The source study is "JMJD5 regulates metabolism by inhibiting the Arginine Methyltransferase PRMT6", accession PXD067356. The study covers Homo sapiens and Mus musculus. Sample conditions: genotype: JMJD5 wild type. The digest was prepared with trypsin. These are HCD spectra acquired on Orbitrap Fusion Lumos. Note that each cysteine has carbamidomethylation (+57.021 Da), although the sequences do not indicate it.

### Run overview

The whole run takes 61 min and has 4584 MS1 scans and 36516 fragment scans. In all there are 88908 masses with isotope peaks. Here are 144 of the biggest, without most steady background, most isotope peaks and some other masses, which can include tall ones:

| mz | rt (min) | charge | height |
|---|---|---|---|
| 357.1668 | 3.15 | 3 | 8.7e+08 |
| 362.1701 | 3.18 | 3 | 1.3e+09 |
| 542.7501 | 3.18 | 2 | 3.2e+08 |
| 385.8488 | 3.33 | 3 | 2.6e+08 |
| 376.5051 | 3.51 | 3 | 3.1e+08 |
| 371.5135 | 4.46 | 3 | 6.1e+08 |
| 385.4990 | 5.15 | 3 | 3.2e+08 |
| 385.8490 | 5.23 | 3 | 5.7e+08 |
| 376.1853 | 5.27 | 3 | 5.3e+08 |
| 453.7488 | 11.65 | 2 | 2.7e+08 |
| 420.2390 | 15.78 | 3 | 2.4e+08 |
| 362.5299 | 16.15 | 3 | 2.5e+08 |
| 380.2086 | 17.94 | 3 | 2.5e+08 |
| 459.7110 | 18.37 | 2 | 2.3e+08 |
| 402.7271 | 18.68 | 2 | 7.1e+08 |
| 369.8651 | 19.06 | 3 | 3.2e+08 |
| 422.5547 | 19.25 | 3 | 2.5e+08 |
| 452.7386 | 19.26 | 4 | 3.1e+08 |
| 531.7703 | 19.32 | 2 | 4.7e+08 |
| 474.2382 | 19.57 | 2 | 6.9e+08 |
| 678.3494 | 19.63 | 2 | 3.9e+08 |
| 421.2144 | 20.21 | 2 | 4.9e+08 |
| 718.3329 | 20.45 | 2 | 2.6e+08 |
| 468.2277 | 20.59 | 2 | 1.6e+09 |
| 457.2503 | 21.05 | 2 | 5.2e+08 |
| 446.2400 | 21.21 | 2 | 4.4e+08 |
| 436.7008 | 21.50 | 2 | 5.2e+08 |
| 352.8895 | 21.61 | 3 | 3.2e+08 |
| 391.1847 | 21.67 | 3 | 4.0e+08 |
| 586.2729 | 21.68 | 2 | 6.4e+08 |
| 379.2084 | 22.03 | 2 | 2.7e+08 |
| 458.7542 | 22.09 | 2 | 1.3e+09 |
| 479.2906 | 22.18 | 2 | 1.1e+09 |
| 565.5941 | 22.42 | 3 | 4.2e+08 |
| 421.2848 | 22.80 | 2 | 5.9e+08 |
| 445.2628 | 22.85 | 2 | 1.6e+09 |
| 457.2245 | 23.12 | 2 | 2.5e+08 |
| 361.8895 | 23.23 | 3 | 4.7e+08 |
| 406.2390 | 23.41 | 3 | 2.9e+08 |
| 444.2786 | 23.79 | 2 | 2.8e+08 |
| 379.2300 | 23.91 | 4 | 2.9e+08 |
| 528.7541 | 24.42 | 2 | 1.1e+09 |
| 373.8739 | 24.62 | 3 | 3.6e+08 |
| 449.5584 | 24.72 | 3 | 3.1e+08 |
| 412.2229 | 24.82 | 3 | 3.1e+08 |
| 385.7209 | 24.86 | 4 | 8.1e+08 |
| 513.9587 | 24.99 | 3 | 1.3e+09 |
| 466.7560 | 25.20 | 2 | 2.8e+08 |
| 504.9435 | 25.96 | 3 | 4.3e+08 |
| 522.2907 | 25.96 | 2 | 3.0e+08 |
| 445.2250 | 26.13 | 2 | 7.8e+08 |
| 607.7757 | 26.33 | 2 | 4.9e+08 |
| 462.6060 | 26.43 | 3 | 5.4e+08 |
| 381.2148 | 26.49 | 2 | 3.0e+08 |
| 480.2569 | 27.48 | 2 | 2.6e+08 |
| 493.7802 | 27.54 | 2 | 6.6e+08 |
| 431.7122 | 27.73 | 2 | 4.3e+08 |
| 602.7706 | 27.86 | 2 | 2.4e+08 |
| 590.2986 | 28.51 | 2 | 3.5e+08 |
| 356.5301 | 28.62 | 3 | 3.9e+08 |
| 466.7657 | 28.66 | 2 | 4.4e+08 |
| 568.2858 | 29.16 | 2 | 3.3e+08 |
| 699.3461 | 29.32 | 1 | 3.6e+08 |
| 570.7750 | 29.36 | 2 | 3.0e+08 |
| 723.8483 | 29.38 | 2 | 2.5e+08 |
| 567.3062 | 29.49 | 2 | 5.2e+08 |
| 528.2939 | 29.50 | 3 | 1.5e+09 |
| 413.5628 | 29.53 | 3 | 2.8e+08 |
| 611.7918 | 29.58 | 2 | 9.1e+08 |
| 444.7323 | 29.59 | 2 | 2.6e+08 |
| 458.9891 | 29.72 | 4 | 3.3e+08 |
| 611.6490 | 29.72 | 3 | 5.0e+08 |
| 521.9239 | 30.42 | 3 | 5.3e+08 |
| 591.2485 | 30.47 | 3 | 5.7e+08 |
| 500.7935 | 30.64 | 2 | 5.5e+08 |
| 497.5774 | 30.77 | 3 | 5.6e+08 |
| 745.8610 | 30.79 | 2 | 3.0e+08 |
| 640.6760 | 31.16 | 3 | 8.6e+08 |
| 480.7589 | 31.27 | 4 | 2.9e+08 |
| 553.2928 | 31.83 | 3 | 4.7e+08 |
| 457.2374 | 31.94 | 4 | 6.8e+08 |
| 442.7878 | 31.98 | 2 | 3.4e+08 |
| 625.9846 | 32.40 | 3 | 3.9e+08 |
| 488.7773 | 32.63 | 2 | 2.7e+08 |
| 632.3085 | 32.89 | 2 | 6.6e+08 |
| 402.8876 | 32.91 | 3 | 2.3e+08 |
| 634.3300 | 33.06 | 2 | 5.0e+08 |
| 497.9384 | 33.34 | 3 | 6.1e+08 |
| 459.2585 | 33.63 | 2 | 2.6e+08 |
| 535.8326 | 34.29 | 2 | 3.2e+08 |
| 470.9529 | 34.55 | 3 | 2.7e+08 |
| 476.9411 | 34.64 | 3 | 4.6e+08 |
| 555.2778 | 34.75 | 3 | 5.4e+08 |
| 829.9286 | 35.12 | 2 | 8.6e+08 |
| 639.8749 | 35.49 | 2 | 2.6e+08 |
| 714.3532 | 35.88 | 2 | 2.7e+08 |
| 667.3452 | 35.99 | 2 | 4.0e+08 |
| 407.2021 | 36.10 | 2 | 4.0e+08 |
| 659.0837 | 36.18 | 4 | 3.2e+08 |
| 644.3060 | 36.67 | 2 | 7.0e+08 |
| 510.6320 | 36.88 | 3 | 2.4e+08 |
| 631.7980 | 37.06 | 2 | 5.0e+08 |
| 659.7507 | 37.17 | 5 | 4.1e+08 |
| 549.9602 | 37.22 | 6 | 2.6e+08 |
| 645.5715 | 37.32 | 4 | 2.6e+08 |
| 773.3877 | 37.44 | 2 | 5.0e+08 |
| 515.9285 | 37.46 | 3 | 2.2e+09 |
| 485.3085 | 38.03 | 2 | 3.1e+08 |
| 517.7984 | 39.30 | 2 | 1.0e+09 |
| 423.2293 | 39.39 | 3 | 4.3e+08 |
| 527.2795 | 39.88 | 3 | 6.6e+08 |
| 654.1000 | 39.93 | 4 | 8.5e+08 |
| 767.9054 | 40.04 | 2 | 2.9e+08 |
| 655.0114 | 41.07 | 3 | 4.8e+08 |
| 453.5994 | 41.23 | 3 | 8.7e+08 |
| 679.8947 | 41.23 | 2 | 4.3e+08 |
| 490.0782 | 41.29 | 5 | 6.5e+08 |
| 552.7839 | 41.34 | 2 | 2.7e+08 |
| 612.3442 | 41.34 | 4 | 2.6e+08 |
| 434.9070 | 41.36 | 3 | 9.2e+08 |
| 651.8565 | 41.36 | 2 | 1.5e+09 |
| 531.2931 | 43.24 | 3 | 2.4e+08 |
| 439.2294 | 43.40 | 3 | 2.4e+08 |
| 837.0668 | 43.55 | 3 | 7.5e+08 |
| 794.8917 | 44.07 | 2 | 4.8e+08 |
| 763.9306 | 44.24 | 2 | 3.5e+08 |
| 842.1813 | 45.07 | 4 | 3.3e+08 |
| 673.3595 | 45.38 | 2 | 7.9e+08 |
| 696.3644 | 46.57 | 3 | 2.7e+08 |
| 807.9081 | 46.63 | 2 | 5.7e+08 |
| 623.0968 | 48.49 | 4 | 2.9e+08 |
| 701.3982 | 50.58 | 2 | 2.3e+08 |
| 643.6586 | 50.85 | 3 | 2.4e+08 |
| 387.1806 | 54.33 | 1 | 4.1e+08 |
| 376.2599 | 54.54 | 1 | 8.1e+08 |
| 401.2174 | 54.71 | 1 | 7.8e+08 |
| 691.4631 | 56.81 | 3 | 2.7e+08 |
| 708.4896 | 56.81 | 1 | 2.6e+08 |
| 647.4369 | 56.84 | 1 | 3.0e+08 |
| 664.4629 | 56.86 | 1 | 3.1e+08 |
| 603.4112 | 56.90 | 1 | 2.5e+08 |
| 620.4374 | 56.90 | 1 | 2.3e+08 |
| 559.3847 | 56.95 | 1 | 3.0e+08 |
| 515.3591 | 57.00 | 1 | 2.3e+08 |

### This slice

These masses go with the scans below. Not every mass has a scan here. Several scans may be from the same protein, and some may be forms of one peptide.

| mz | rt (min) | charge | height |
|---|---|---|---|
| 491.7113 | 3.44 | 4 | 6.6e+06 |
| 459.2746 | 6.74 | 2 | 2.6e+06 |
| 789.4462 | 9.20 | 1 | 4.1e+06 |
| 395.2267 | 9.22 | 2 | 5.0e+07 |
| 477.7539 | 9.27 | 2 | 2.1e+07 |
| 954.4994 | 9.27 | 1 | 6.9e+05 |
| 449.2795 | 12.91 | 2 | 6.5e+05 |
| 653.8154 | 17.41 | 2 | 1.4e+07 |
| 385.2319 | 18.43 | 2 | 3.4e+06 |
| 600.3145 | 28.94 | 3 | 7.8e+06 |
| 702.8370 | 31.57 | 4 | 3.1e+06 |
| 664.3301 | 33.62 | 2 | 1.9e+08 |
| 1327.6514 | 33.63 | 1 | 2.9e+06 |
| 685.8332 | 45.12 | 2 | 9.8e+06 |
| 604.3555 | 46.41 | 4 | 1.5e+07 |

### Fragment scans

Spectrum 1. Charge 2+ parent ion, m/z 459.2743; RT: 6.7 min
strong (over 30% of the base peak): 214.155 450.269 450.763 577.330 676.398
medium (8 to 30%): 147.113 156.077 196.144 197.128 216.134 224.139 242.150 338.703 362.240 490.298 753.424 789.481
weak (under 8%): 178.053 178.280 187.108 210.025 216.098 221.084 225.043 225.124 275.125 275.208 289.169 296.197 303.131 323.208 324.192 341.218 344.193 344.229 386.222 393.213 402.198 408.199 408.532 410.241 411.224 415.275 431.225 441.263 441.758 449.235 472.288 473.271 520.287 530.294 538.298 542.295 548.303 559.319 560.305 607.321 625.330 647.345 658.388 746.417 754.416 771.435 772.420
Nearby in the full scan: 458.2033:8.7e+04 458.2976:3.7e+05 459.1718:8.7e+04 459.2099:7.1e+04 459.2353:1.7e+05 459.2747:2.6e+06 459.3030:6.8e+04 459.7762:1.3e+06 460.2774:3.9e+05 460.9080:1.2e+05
Candidate: QLVSQSKK
Conf.: almost certain
Peaks accounted for: 147.113: y1; 187.108: internal-VS; 214.155: a2; 216.098: internal-SQ; 216.134: internal-SK; 224.139: b2-H2O; 225.124: b2-NH3; 242.150: b2; 275.208: y2; 289.169: y5^2; 303.131: internal-SQS; 323.208: b3-H2O; 324.192: b3-NH3; 338.703: y6^2; 341.218: b3; 344.193: internal-QSK; 344.229: y3-H2O; 362.240: y3; 386.222: b7^2; 402.198: internal-VSQS; 410.241: b4-H2O; 411.224: b4-NH3; 431.225: internal-SQSK; 450.269: precursor-H2O^2; 450.763: precursor-NH3^2; 472.288: y4-H2O; 473.271: y4-NH3; 490.298: y4; 538.298: b5-H2O; 559.319: y5-H2O; 560.305: y5-NH3; 577.330: y5; 625.330: b6-H2O; 658.388: y6-H2O; 676.398: y6; 753.424: b7-H2O; 754.416: b7-NH3; 771.435: b7; 789.481: y7

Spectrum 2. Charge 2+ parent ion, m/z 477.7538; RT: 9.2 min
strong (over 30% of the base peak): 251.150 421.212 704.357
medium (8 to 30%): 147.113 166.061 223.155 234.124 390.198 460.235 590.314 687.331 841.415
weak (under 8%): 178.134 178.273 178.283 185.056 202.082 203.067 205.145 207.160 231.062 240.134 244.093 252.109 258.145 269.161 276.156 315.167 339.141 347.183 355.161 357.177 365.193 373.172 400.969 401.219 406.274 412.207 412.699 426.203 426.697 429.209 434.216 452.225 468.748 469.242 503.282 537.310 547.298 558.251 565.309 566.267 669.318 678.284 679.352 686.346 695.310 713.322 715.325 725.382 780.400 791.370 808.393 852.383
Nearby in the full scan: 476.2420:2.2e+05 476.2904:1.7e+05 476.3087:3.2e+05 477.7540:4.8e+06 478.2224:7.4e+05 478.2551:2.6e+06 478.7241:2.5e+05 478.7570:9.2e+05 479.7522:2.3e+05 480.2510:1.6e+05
Candidate: LHNSLNEK
Conf.: almost certain
Peaks accounted for: 147.113: y1; 202.082: internal-NS; 223.155: a2; 244.093: internal-NE; 251.150: b2; 252.109: internal-HN; 258.145: y2-H2O; 276.156: y2; 315.167: internal-NSL; 339.141: internal-HNS; 347.183: b3-H2O; 357.177: internal-LNE; 365.193: b3; 373.172: y3-NH3; 390.198: y3; 412.207: y7-H2O^2; 412.699: y7-NH3^2; 421.212: y7^2; 429.209: internal-NSLN; 434.216: b4-H2O; 452.225: b4; 468.748: precursor-H2O^2; 469.242: precursor-NH3^2; 503.282: y4; 537.310: a5; 547.298: b5-H2O; 565.309: b5; 590.314: y5; 679.352: b6; 686.346: y6-H2O; 687.331: y6-NH3; 704.357: y6; 780.400: a7; 791.370: b7-NH3; 808.393: b7; 841.415: y7

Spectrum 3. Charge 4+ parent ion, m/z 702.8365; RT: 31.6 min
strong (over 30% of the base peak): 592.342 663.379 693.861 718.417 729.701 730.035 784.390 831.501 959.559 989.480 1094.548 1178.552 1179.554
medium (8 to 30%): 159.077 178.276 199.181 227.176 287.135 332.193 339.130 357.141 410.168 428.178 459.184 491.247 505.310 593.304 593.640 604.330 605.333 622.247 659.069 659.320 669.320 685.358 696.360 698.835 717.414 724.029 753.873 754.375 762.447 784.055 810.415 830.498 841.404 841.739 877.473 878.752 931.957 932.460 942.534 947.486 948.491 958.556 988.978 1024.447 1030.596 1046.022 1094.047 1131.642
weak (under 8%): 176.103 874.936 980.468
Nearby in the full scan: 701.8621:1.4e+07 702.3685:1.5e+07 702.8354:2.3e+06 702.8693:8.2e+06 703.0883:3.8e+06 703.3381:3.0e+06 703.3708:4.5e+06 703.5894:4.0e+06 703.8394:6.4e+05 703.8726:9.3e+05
Candidate: TGQGDYPLNNELDKEQEDVASTTRK
Conf.: almost certain
Peaks accounted for: 159.077: b2; 287.135: b3; 332.193: y6^2; 459.184: b5; 505.310: y4; 592.342: y5; 622.247: b6; 663.379: y6; 696.360: y12^2; 729.701: y19^3; 730.035: y19^3 M+1; 753.873: y13^2; 754.375: y13^2 M+1; 762.447: y7; 784.055: y20^3; 784.390: y20^3 M+1; 810.415: y14^2; 841.404: y22^3; 841.739: y22^3 M+1; 874.936: y15^2; 877.473: y8; 931.957: y16^2; 932.460: y16^2 M+1; 980.468: y17-NH3^2; 988.978: y17^2; 989.480: y17^2 M+1; 1094.047: y19^2; 1094.548: y19^2 M+1
Probable co-eluting peptide: EGSTAQLIINTEK/2 at m/z 702.37, with 491.247: y4; 604.330: y5; 717.414: y6; 830.498: y7; 958.556: y8

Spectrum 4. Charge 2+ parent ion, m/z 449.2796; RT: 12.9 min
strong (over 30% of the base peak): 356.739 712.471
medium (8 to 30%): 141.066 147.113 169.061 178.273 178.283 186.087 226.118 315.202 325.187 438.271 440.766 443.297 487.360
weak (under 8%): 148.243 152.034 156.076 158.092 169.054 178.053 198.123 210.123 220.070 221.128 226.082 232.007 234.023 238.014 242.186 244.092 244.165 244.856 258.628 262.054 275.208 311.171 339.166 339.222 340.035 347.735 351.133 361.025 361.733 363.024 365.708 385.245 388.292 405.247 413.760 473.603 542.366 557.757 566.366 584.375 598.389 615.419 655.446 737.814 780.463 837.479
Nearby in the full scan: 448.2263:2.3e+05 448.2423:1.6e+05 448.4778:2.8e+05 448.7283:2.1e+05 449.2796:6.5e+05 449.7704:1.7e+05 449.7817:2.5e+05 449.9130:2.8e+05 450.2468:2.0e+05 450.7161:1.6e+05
Candidate: ANPQVLKK
Conf.: almost certain
Peaks accounted for: 147.113: y1; 158.092: a2; 169.061: b2-NH3; 186.087: b2; 198.123: internal-PQ-CO; 226.118: internal-PQ; 242.186: internal-LK; 275.208: y2; 325.187: internal-PQV; 356.739: y6^2; 388.292: y3; 405.247: y7-NH3^2; 413.760: y7^2; 438.271: internal-PQVL; 440.766: precursor-NH3^2; 487.360: y4; 566.366: internal-PQVLK; 598.389: y5-NH3; 615.419: y5; 712.471: y6

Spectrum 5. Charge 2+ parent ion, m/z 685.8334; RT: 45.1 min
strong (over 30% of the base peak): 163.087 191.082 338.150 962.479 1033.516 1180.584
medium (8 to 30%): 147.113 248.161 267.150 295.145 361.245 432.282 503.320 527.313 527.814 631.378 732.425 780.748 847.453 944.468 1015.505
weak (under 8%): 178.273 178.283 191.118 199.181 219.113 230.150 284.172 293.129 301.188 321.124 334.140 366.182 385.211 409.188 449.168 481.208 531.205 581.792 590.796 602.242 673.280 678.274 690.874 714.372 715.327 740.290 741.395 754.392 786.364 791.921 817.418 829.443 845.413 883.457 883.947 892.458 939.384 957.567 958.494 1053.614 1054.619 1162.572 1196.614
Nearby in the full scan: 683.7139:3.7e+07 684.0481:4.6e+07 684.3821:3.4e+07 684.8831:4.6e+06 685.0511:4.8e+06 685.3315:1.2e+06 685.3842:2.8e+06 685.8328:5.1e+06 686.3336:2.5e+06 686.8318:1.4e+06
Candidate: [+43.0058]-FFADDTQAALTK
Conf.: highly likely
Peaks accounted for: 147.113: y1; 163.087: a1; 191.082: b1; 191.118: internal-FA-CO; 219.113: internal-FA; 230.150: y2-H2O; 248.161: y2; 334.140: internal-FAD; 338.150: b2; 361.245: y3; 409.188: b3; 432.282: y4; 449.168: internal-FADD; 503.320: y5; 581.792: y11-H2O^2; 590.796: y11^2; 631.378: y6; 732.425: y7; 740.290: b6; 829.443: y8-H2O; 847.453: y8; 939.384: b8; 944.468: y9-H2O; 962.479: y9; 1015.505: y10-H2O; 1033.516: y10; 1162.572: y11-H2O; 1180.584: y11

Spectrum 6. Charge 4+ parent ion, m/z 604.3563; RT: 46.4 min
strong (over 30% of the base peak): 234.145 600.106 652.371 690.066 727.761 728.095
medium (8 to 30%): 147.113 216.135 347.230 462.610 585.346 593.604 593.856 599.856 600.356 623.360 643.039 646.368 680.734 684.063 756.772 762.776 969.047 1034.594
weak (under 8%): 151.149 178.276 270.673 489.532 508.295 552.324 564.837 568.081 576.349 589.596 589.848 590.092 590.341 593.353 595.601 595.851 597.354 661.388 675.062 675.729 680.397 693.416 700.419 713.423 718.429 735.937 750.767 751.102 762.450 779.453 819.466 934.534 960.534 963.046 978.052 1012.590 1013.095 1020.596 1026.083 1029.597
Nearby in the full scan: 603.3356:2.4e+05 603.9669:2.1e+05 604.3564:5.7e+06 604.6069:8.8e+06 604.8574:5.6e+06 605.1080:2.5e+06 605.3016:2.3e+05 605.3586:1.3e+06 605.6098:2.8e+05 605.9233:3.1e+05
Candidate: [+43.0058]-ARIRGLFSAITRPTAVNSLISK
Conf.: more likely than not
Peaks accounted for: 147.113: y1; 216.135: y2-H2O; 234.145: y2; 270.673: b4^2; 347.230: y3; 462.610: b12^3; 508.295: b9^2; 552.324: b15^3; 564.837: b10^2; 585.346: b16^3; 593.353: y11^2; 597.354: b5; 599.856: precursor-H2O^4; 600.106: precursor-NH3^4; 600.356: precursor-NH3^4 M+1; 623.360: b17^3; 652.371: b18^3; 661.388: y6; 690.066: b19^3; 693.416: b12^2; 700.419: y13^2; 727.761: b20^3; 728.095: b20^3 M+1; 735.937: y14^2; 756.772: b21^3; 779.453: y15^2; 819.466: b15-NH3^2; 934.534: b17^2; 969.047: b18-H2O^2; 978.052: b18^2; 1026.083: b19-NH3^2; 1029.597: y10; 1034.594: b19^2

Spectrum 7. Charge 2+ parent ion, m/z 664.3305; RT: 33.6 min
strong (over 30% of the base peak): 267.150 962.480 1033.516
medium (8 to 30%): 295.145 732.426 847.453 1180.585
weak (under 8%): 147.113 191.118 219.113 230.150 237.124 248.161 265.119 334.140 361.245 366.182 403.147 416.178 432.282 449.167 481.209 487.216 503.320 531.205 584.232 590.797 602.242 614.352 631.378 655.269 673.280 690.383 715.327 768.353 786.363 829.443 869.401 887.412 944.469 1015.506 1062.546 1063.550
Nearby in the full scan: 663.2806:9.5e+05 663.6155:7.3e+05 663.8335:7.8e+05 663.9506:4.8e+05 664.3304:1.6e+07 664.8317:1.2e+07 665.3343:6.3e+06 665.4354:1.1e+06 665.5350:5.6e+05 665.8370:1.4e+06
Compared with scan 5, this peptide measures about 43.01 Da lighter. The peaks in common include scan 5's y5, y6, y7, y8, y9, y10, y11 and y11^2. Shifted by that mass: scan 5's b2 to 295.145, b3 to 366.182.
Candidate: FFADDTQAALTK
Conf.: almost certain
Peaks accounted for: 147.113: y1; 191.118: internal-FA-CO; 219.113: internal-FA; 230.150: y2-H2O; 248.161: y2; 267.150: a2; 295.145: b2; 334.140: internal-FAD; 361.245: y3; 366.182: b3; 403.147: internal-ADDT; 416.178: internal-DTQA; 432.282: y4; 449.167: internal-FADD; 481.209: b4; 503.320: y5; 590.797: y11^2; 614.352: y6-NH3; 631.378: y6; 732.426: y7; 829.443: y8-H2O; 847.453: y8; 944.469: y9-H2O; 962.480: y9; 1015.506: y10-H2O; 1033.516: y10; 1180.585: y11

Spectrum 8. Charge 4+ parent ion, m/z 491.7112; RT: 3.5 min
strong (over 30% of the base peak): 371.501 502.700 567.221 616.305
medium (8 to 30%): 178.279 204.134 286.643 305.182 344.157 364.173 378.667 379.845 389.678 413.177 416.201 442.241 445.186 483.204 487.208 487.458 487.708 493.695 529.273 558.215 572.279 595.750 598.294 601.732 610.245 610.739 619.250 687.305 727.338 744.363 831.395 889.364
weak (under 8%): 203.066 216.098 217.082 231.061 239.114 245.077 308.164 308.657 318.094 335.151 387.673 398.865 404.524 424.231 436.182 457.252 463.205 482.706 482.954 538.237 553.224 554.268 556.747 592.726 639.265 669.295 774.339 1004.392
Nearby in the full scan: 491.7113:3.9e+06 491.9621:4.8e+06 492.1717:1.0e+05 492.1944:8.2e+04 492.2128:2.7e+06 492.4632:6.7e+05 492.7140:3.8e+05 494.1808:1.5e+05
Candidate: GRKDDDSDDESQSSHTGK
Conf.: almost certain
Peaks accounted for: 203.066: internal-DS; 204.134: y2; 216.098: internal-SQ; 217.082: internal-ES; 231.061: internal-DD; 239.114: internal-HT; 245.077: internal-DE; 286.643: b5^2; 305.182: y3; 308.657: y6^2; 318.094: internal-DDS; 335.151: b6-H2O^2; 344.157: b6^2; 364.173: y7-NH3^2; 378.667: b7-H2O^2; 387.673: b7^2; 413.177: internal-SSHT; 416.201: y8^2; 424.231: y4-H2O; 436.182: b8-H2O^2; 442.241: y4; 445.186: b8^2; 457.252: b4; 487.208: precursor-H2O^4; 487.458: precursor-NH3^4; 487.708: precursor-NH3^4 M+1; 493.695: b9-H2O^2; 502.700: b9^2; 529.273: y5; 538.237: y10^2; 554.268: b5-H2O; 558.215: b10-H2O^2; 567.221: b10^2; 572.279: b5; 595.750: y11^2; 598.294: y6-H2O; 601.732: b11-H2O^2; 610.739: b11^2; 616.305: y6; 639.265: y12^2; 669.295: b6-H2O; 687.305: b6; 727.338: y7-NH3; 744.363: y7; 774.339: b7; 831.395: y8; 889.364: b8; 1004.392: b9

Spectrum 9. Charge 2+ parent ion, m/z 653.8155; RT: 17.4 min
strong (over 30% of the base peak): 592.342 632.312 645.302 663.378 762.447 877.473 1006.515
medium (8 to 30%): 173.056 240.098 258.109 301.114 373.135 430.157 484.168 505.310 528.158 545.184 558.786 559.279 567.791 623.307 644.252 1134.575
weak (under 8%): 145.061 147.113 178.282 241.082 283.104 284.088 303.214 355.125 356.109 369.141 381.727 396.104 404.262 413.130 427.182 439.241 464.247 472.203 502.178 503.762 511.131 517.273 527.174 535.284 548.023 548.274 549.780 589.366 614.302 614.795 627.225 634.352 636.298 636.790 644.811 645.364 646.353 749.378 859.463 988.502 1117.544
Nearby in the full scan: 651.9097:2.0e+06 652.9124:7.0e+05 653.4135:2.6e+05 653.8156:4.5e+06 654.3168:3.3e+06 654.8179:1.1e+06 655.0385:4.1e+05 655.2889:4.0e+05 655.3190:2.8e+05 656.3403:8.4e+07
Compared with scan 3, the neutral mass is about 1501.70 Da lighter. Shared peaks include that scan's y4, y5, y6, y7 and y8.
Candidate: [+43.0058]-EQEDVASTTRK
Conf.: highly likely
Peaks accounted for: 145.061: a1; 147.113: y1; 173.056: b1; 240.098: internal-QE-H2O; 258.109: internal-QE; 283.104: b2-H2O; 284.088: b2-NH3; 301.114: b2; 303.214: y2; 355.125: internal-QED-H2O; 373.135: internal-QED; 381.727: y7^2; 404.262: y3; 413.130: b3-NH3; 430.157: b3; 439.241: y8^2; 472.203: internal-QEDV; 503.762: y9^2; 505.310: y4; 527.174: b4-H2O; 528.158: b4-NH3; 545.184: b4; 558.786: y10-H2O^2; 559.279: y10-NH3^2; 567.791: y10^2; 592.342: y5; 627.225: b5-NH3; 644.252: b5; 644.811: precursor-H2O^2; 645.302: precursor-NH3^2; 645.364: y6-H2O; 646.353: y6-NH3; 663.378: y6; 762.447: y7; 859.463: y8-H2O; 877.473: y8; 988.502: y9-H2O; 1006.515: y9; 1117.544: y10-NH3; 1134.575: y10

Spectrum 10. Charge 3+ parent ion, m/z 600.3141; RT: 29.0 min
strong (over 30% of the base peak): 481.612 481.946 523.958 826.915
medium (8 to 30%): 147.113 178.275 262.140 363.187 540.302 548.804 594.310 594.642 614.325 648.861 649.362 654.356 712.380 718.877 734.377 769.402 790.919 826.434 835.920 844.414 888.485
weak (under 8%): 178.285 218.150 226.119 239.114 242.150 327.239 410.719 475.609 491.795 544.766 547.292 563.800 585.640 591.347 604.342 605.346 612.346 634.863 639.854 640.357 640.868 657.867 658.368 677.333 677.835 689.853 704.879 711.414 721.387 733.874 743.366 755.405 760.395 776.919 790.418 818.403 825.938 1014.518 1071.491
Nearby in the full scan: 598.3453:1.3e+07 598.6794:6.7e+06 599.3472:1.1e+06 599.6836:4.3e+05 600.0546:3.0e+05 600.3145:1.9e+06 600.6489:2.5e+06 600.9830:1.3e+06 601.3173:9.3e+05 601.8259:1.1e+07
Candidate: NDIRLVPRDVEETDK
Conf.: almost certain
Peaks accounted for: 147.113: y1; 262.140: y2; 363.187: y3; 523.958: y13^3; 540.302: b9^2; 544.766: y9^2; 594.642: precursor-NH3^3; 612.346: b5; 654.356: b11^2; 711.414: b6; 718.877: b12^2; 760.395: b13-H2O^2; 769.402: b13^2; 776.919: y13-NH3^2; 818.403: b14-NH3^2; 826.915: b14^2; 1071.491: y9-NH3

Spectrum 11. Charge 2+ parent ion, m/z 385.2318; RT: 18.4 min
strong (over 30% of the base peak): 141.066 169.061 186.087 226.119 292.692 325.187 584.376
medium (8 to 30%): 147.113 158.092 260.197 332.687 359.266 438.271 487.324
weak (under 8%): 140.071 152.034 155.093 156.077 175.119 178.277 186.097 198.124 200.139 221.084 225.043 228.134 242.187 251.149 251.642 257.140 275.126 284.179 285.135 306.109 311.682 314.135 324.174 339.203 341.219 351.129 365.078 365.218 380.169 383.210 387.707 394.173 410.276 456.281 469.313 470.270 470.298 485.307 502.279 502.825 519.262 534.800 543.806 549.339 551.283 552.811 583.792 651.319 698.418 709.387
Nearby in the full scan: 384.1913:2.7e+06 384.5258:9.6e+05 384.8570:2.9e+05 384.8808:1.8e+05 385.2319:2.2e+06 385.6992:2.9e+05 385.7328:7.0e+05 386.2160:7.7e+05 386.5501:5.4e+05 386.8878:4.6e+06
Relative to scan 4, the neutral mass is about 128.10 Da lighter. The peaks in common include scan 4's b2 and y1. Shifted by that mass, divided by the ion's charge: that scan's y3 to 260.197 (y2 here), y4 to 359.266 (y3 here), y5 to 487.324 (y4 here), y6 to 584.376 (y5 here), y6^2 to 292.692 (y5^2 here).
Candidate: ANPQVLK
Conf.: almost certain
Peaks accounted for: 147.113: y1; 158.092: a2; 169.061: b2-NH3; 186.087: b2; 198.124: internal-PQ-CO; 200.139: internal-QV-CO; 226.119: internal-PQ; 228.134: internal-QV; 242.187: y2-H2O; 260.197: y2; 284.179: y5-NH3^2; 292.692: y5^2; 325.187: internal-PQV; 341.219: internal-QVL; 359.266: y3; 394.173: b4-NH3; 438.271: internal-PQVL; 469.313: y4-H2O; 470.298: y4-NH3; 487.324: y4; 584.376: y5; 698.418: y6

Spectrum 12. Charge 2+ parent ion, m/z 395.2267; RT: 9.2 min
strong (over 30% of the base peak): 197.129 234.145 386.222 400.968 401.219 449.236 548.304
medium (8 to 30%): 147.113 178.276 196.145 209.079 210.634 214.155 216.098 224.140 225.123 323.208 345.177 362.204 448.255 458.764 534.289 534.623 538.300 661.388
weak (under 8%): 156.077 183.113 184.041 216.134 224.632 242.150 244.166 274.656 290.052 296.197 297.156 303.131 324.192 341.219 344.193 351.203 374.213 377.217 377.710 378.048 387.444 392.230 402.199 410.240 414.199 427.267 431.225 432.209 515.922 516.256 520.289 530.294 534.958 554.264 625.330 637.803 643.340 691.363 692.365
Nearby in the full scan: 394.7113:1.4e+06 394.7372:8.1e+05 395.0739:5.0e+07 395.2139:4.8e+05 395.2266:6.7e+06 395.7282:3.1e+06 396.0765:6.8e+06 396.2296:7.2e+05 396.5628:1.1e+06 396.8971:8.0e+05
Against scan 1, this peptide measures about 128.10 Da lighter. The peaks in common include that scan's b2, b3 and y1. Moved by the same mass, divided by the ion's charge: that scan's b7 to 643.340 (b6 here), y3 to 234.145 (y2 here), y4 to 362.204 (y3 here), y5 to 449.236 (y4 here), y5^2 to 225.123 (y4^2 here).
Candidate: QLVSQSK
Conf.: almost certain
Peaks accounted for: 147.113: y1; 214.155: a2; 216.098: internal-SQ; 216.134: y2-H2O; 224.140: b2-H2O; 225.123: y4^2; 234.145: y2; 242.150: b2; 274.656: y5^2; 303.131: internal-SQS; 323.208: b3-H2O; 324.192: b3-NH3; 341.219: b3; 344.193: y3-H2O; 345.177: y3-NH3; 362.204: y3; 386.222: precursor-H2O^2; 402.199: internal-VSQS; 410.240: b4-H2O; 431.225: y4-H2O; 432.209: y4-NH3; 449.236: y4; 530.294: y5-H2O; 538.300: b5-H2O; 548.304: y5; 625.330: b6-H2O; 643.340: b6; 661.388: y6

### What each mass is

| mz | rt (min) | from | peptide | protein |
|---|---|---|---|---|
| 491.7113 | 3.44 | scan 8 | GRKDDDSDDESQSSHTGK | UFL1 |
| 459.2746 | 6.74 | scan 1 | QLVSQSKK | UFL1 |
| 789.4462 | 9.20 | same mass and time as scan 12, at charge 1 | QLVSQSK | UFL1 |
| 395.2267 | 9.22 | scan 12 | QLVSQSK | UFL1 |
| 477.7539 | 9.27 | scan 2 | LHNSLNEK | UFL1 |
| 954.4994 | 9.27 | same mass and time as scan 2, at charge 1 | LHNSLNEK | UFL1 |
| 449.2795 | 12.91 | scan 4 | ANPQVLKK | PPP2R5C (or a close relative) |
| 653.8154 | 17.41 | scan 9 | [+43.0058]-EQEDVASTTRK | UFL1 |
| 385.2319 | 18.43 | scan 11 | ANPQVLK | PPP2R5C (or a close relative) |
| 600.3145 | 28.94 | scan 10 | NDIRLVPRDVEETDK | PCDH19 |
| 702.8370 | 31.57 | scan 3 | TGQGDYPLNNELDKEQEDVASTTRK | UFL1 |
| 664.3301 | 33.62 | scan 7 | FFADDTQAALTK | UFL1 |
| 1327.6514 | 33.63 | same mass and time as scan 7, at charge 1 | FFADDTQAALTK | UFL1 |
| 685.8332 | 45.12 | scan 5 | [+43.0058]-FFADDTQAALTK | UFL1 |
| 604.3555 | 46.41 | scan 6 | [+43.0058]-ARIRGLFSAITRPTAVNSLISK (uncertain) | UFL1, if the peptide is right |

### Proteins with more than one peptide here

- Scans 1, 2, 3, 5, 7, 8, 9 and 12: 7 peptides of E3 UFM1-protein ligase 1 (UFL1, O94874). These scans cover residues 452-469, 560-571, 626-633 and 738-770 of its 794 residues. Scan 6 may belong here too.
- Scans 4 and 11: 2 peptides of Isoform Gamma-1 of Serine/threonine-protein phosphatase 2A 56 kDa regulatory subunit gamma isoform (PPP2R5C, Q13362-2). These scans cover residues 439-446 of its 449 residues. Each could also come from a close relative.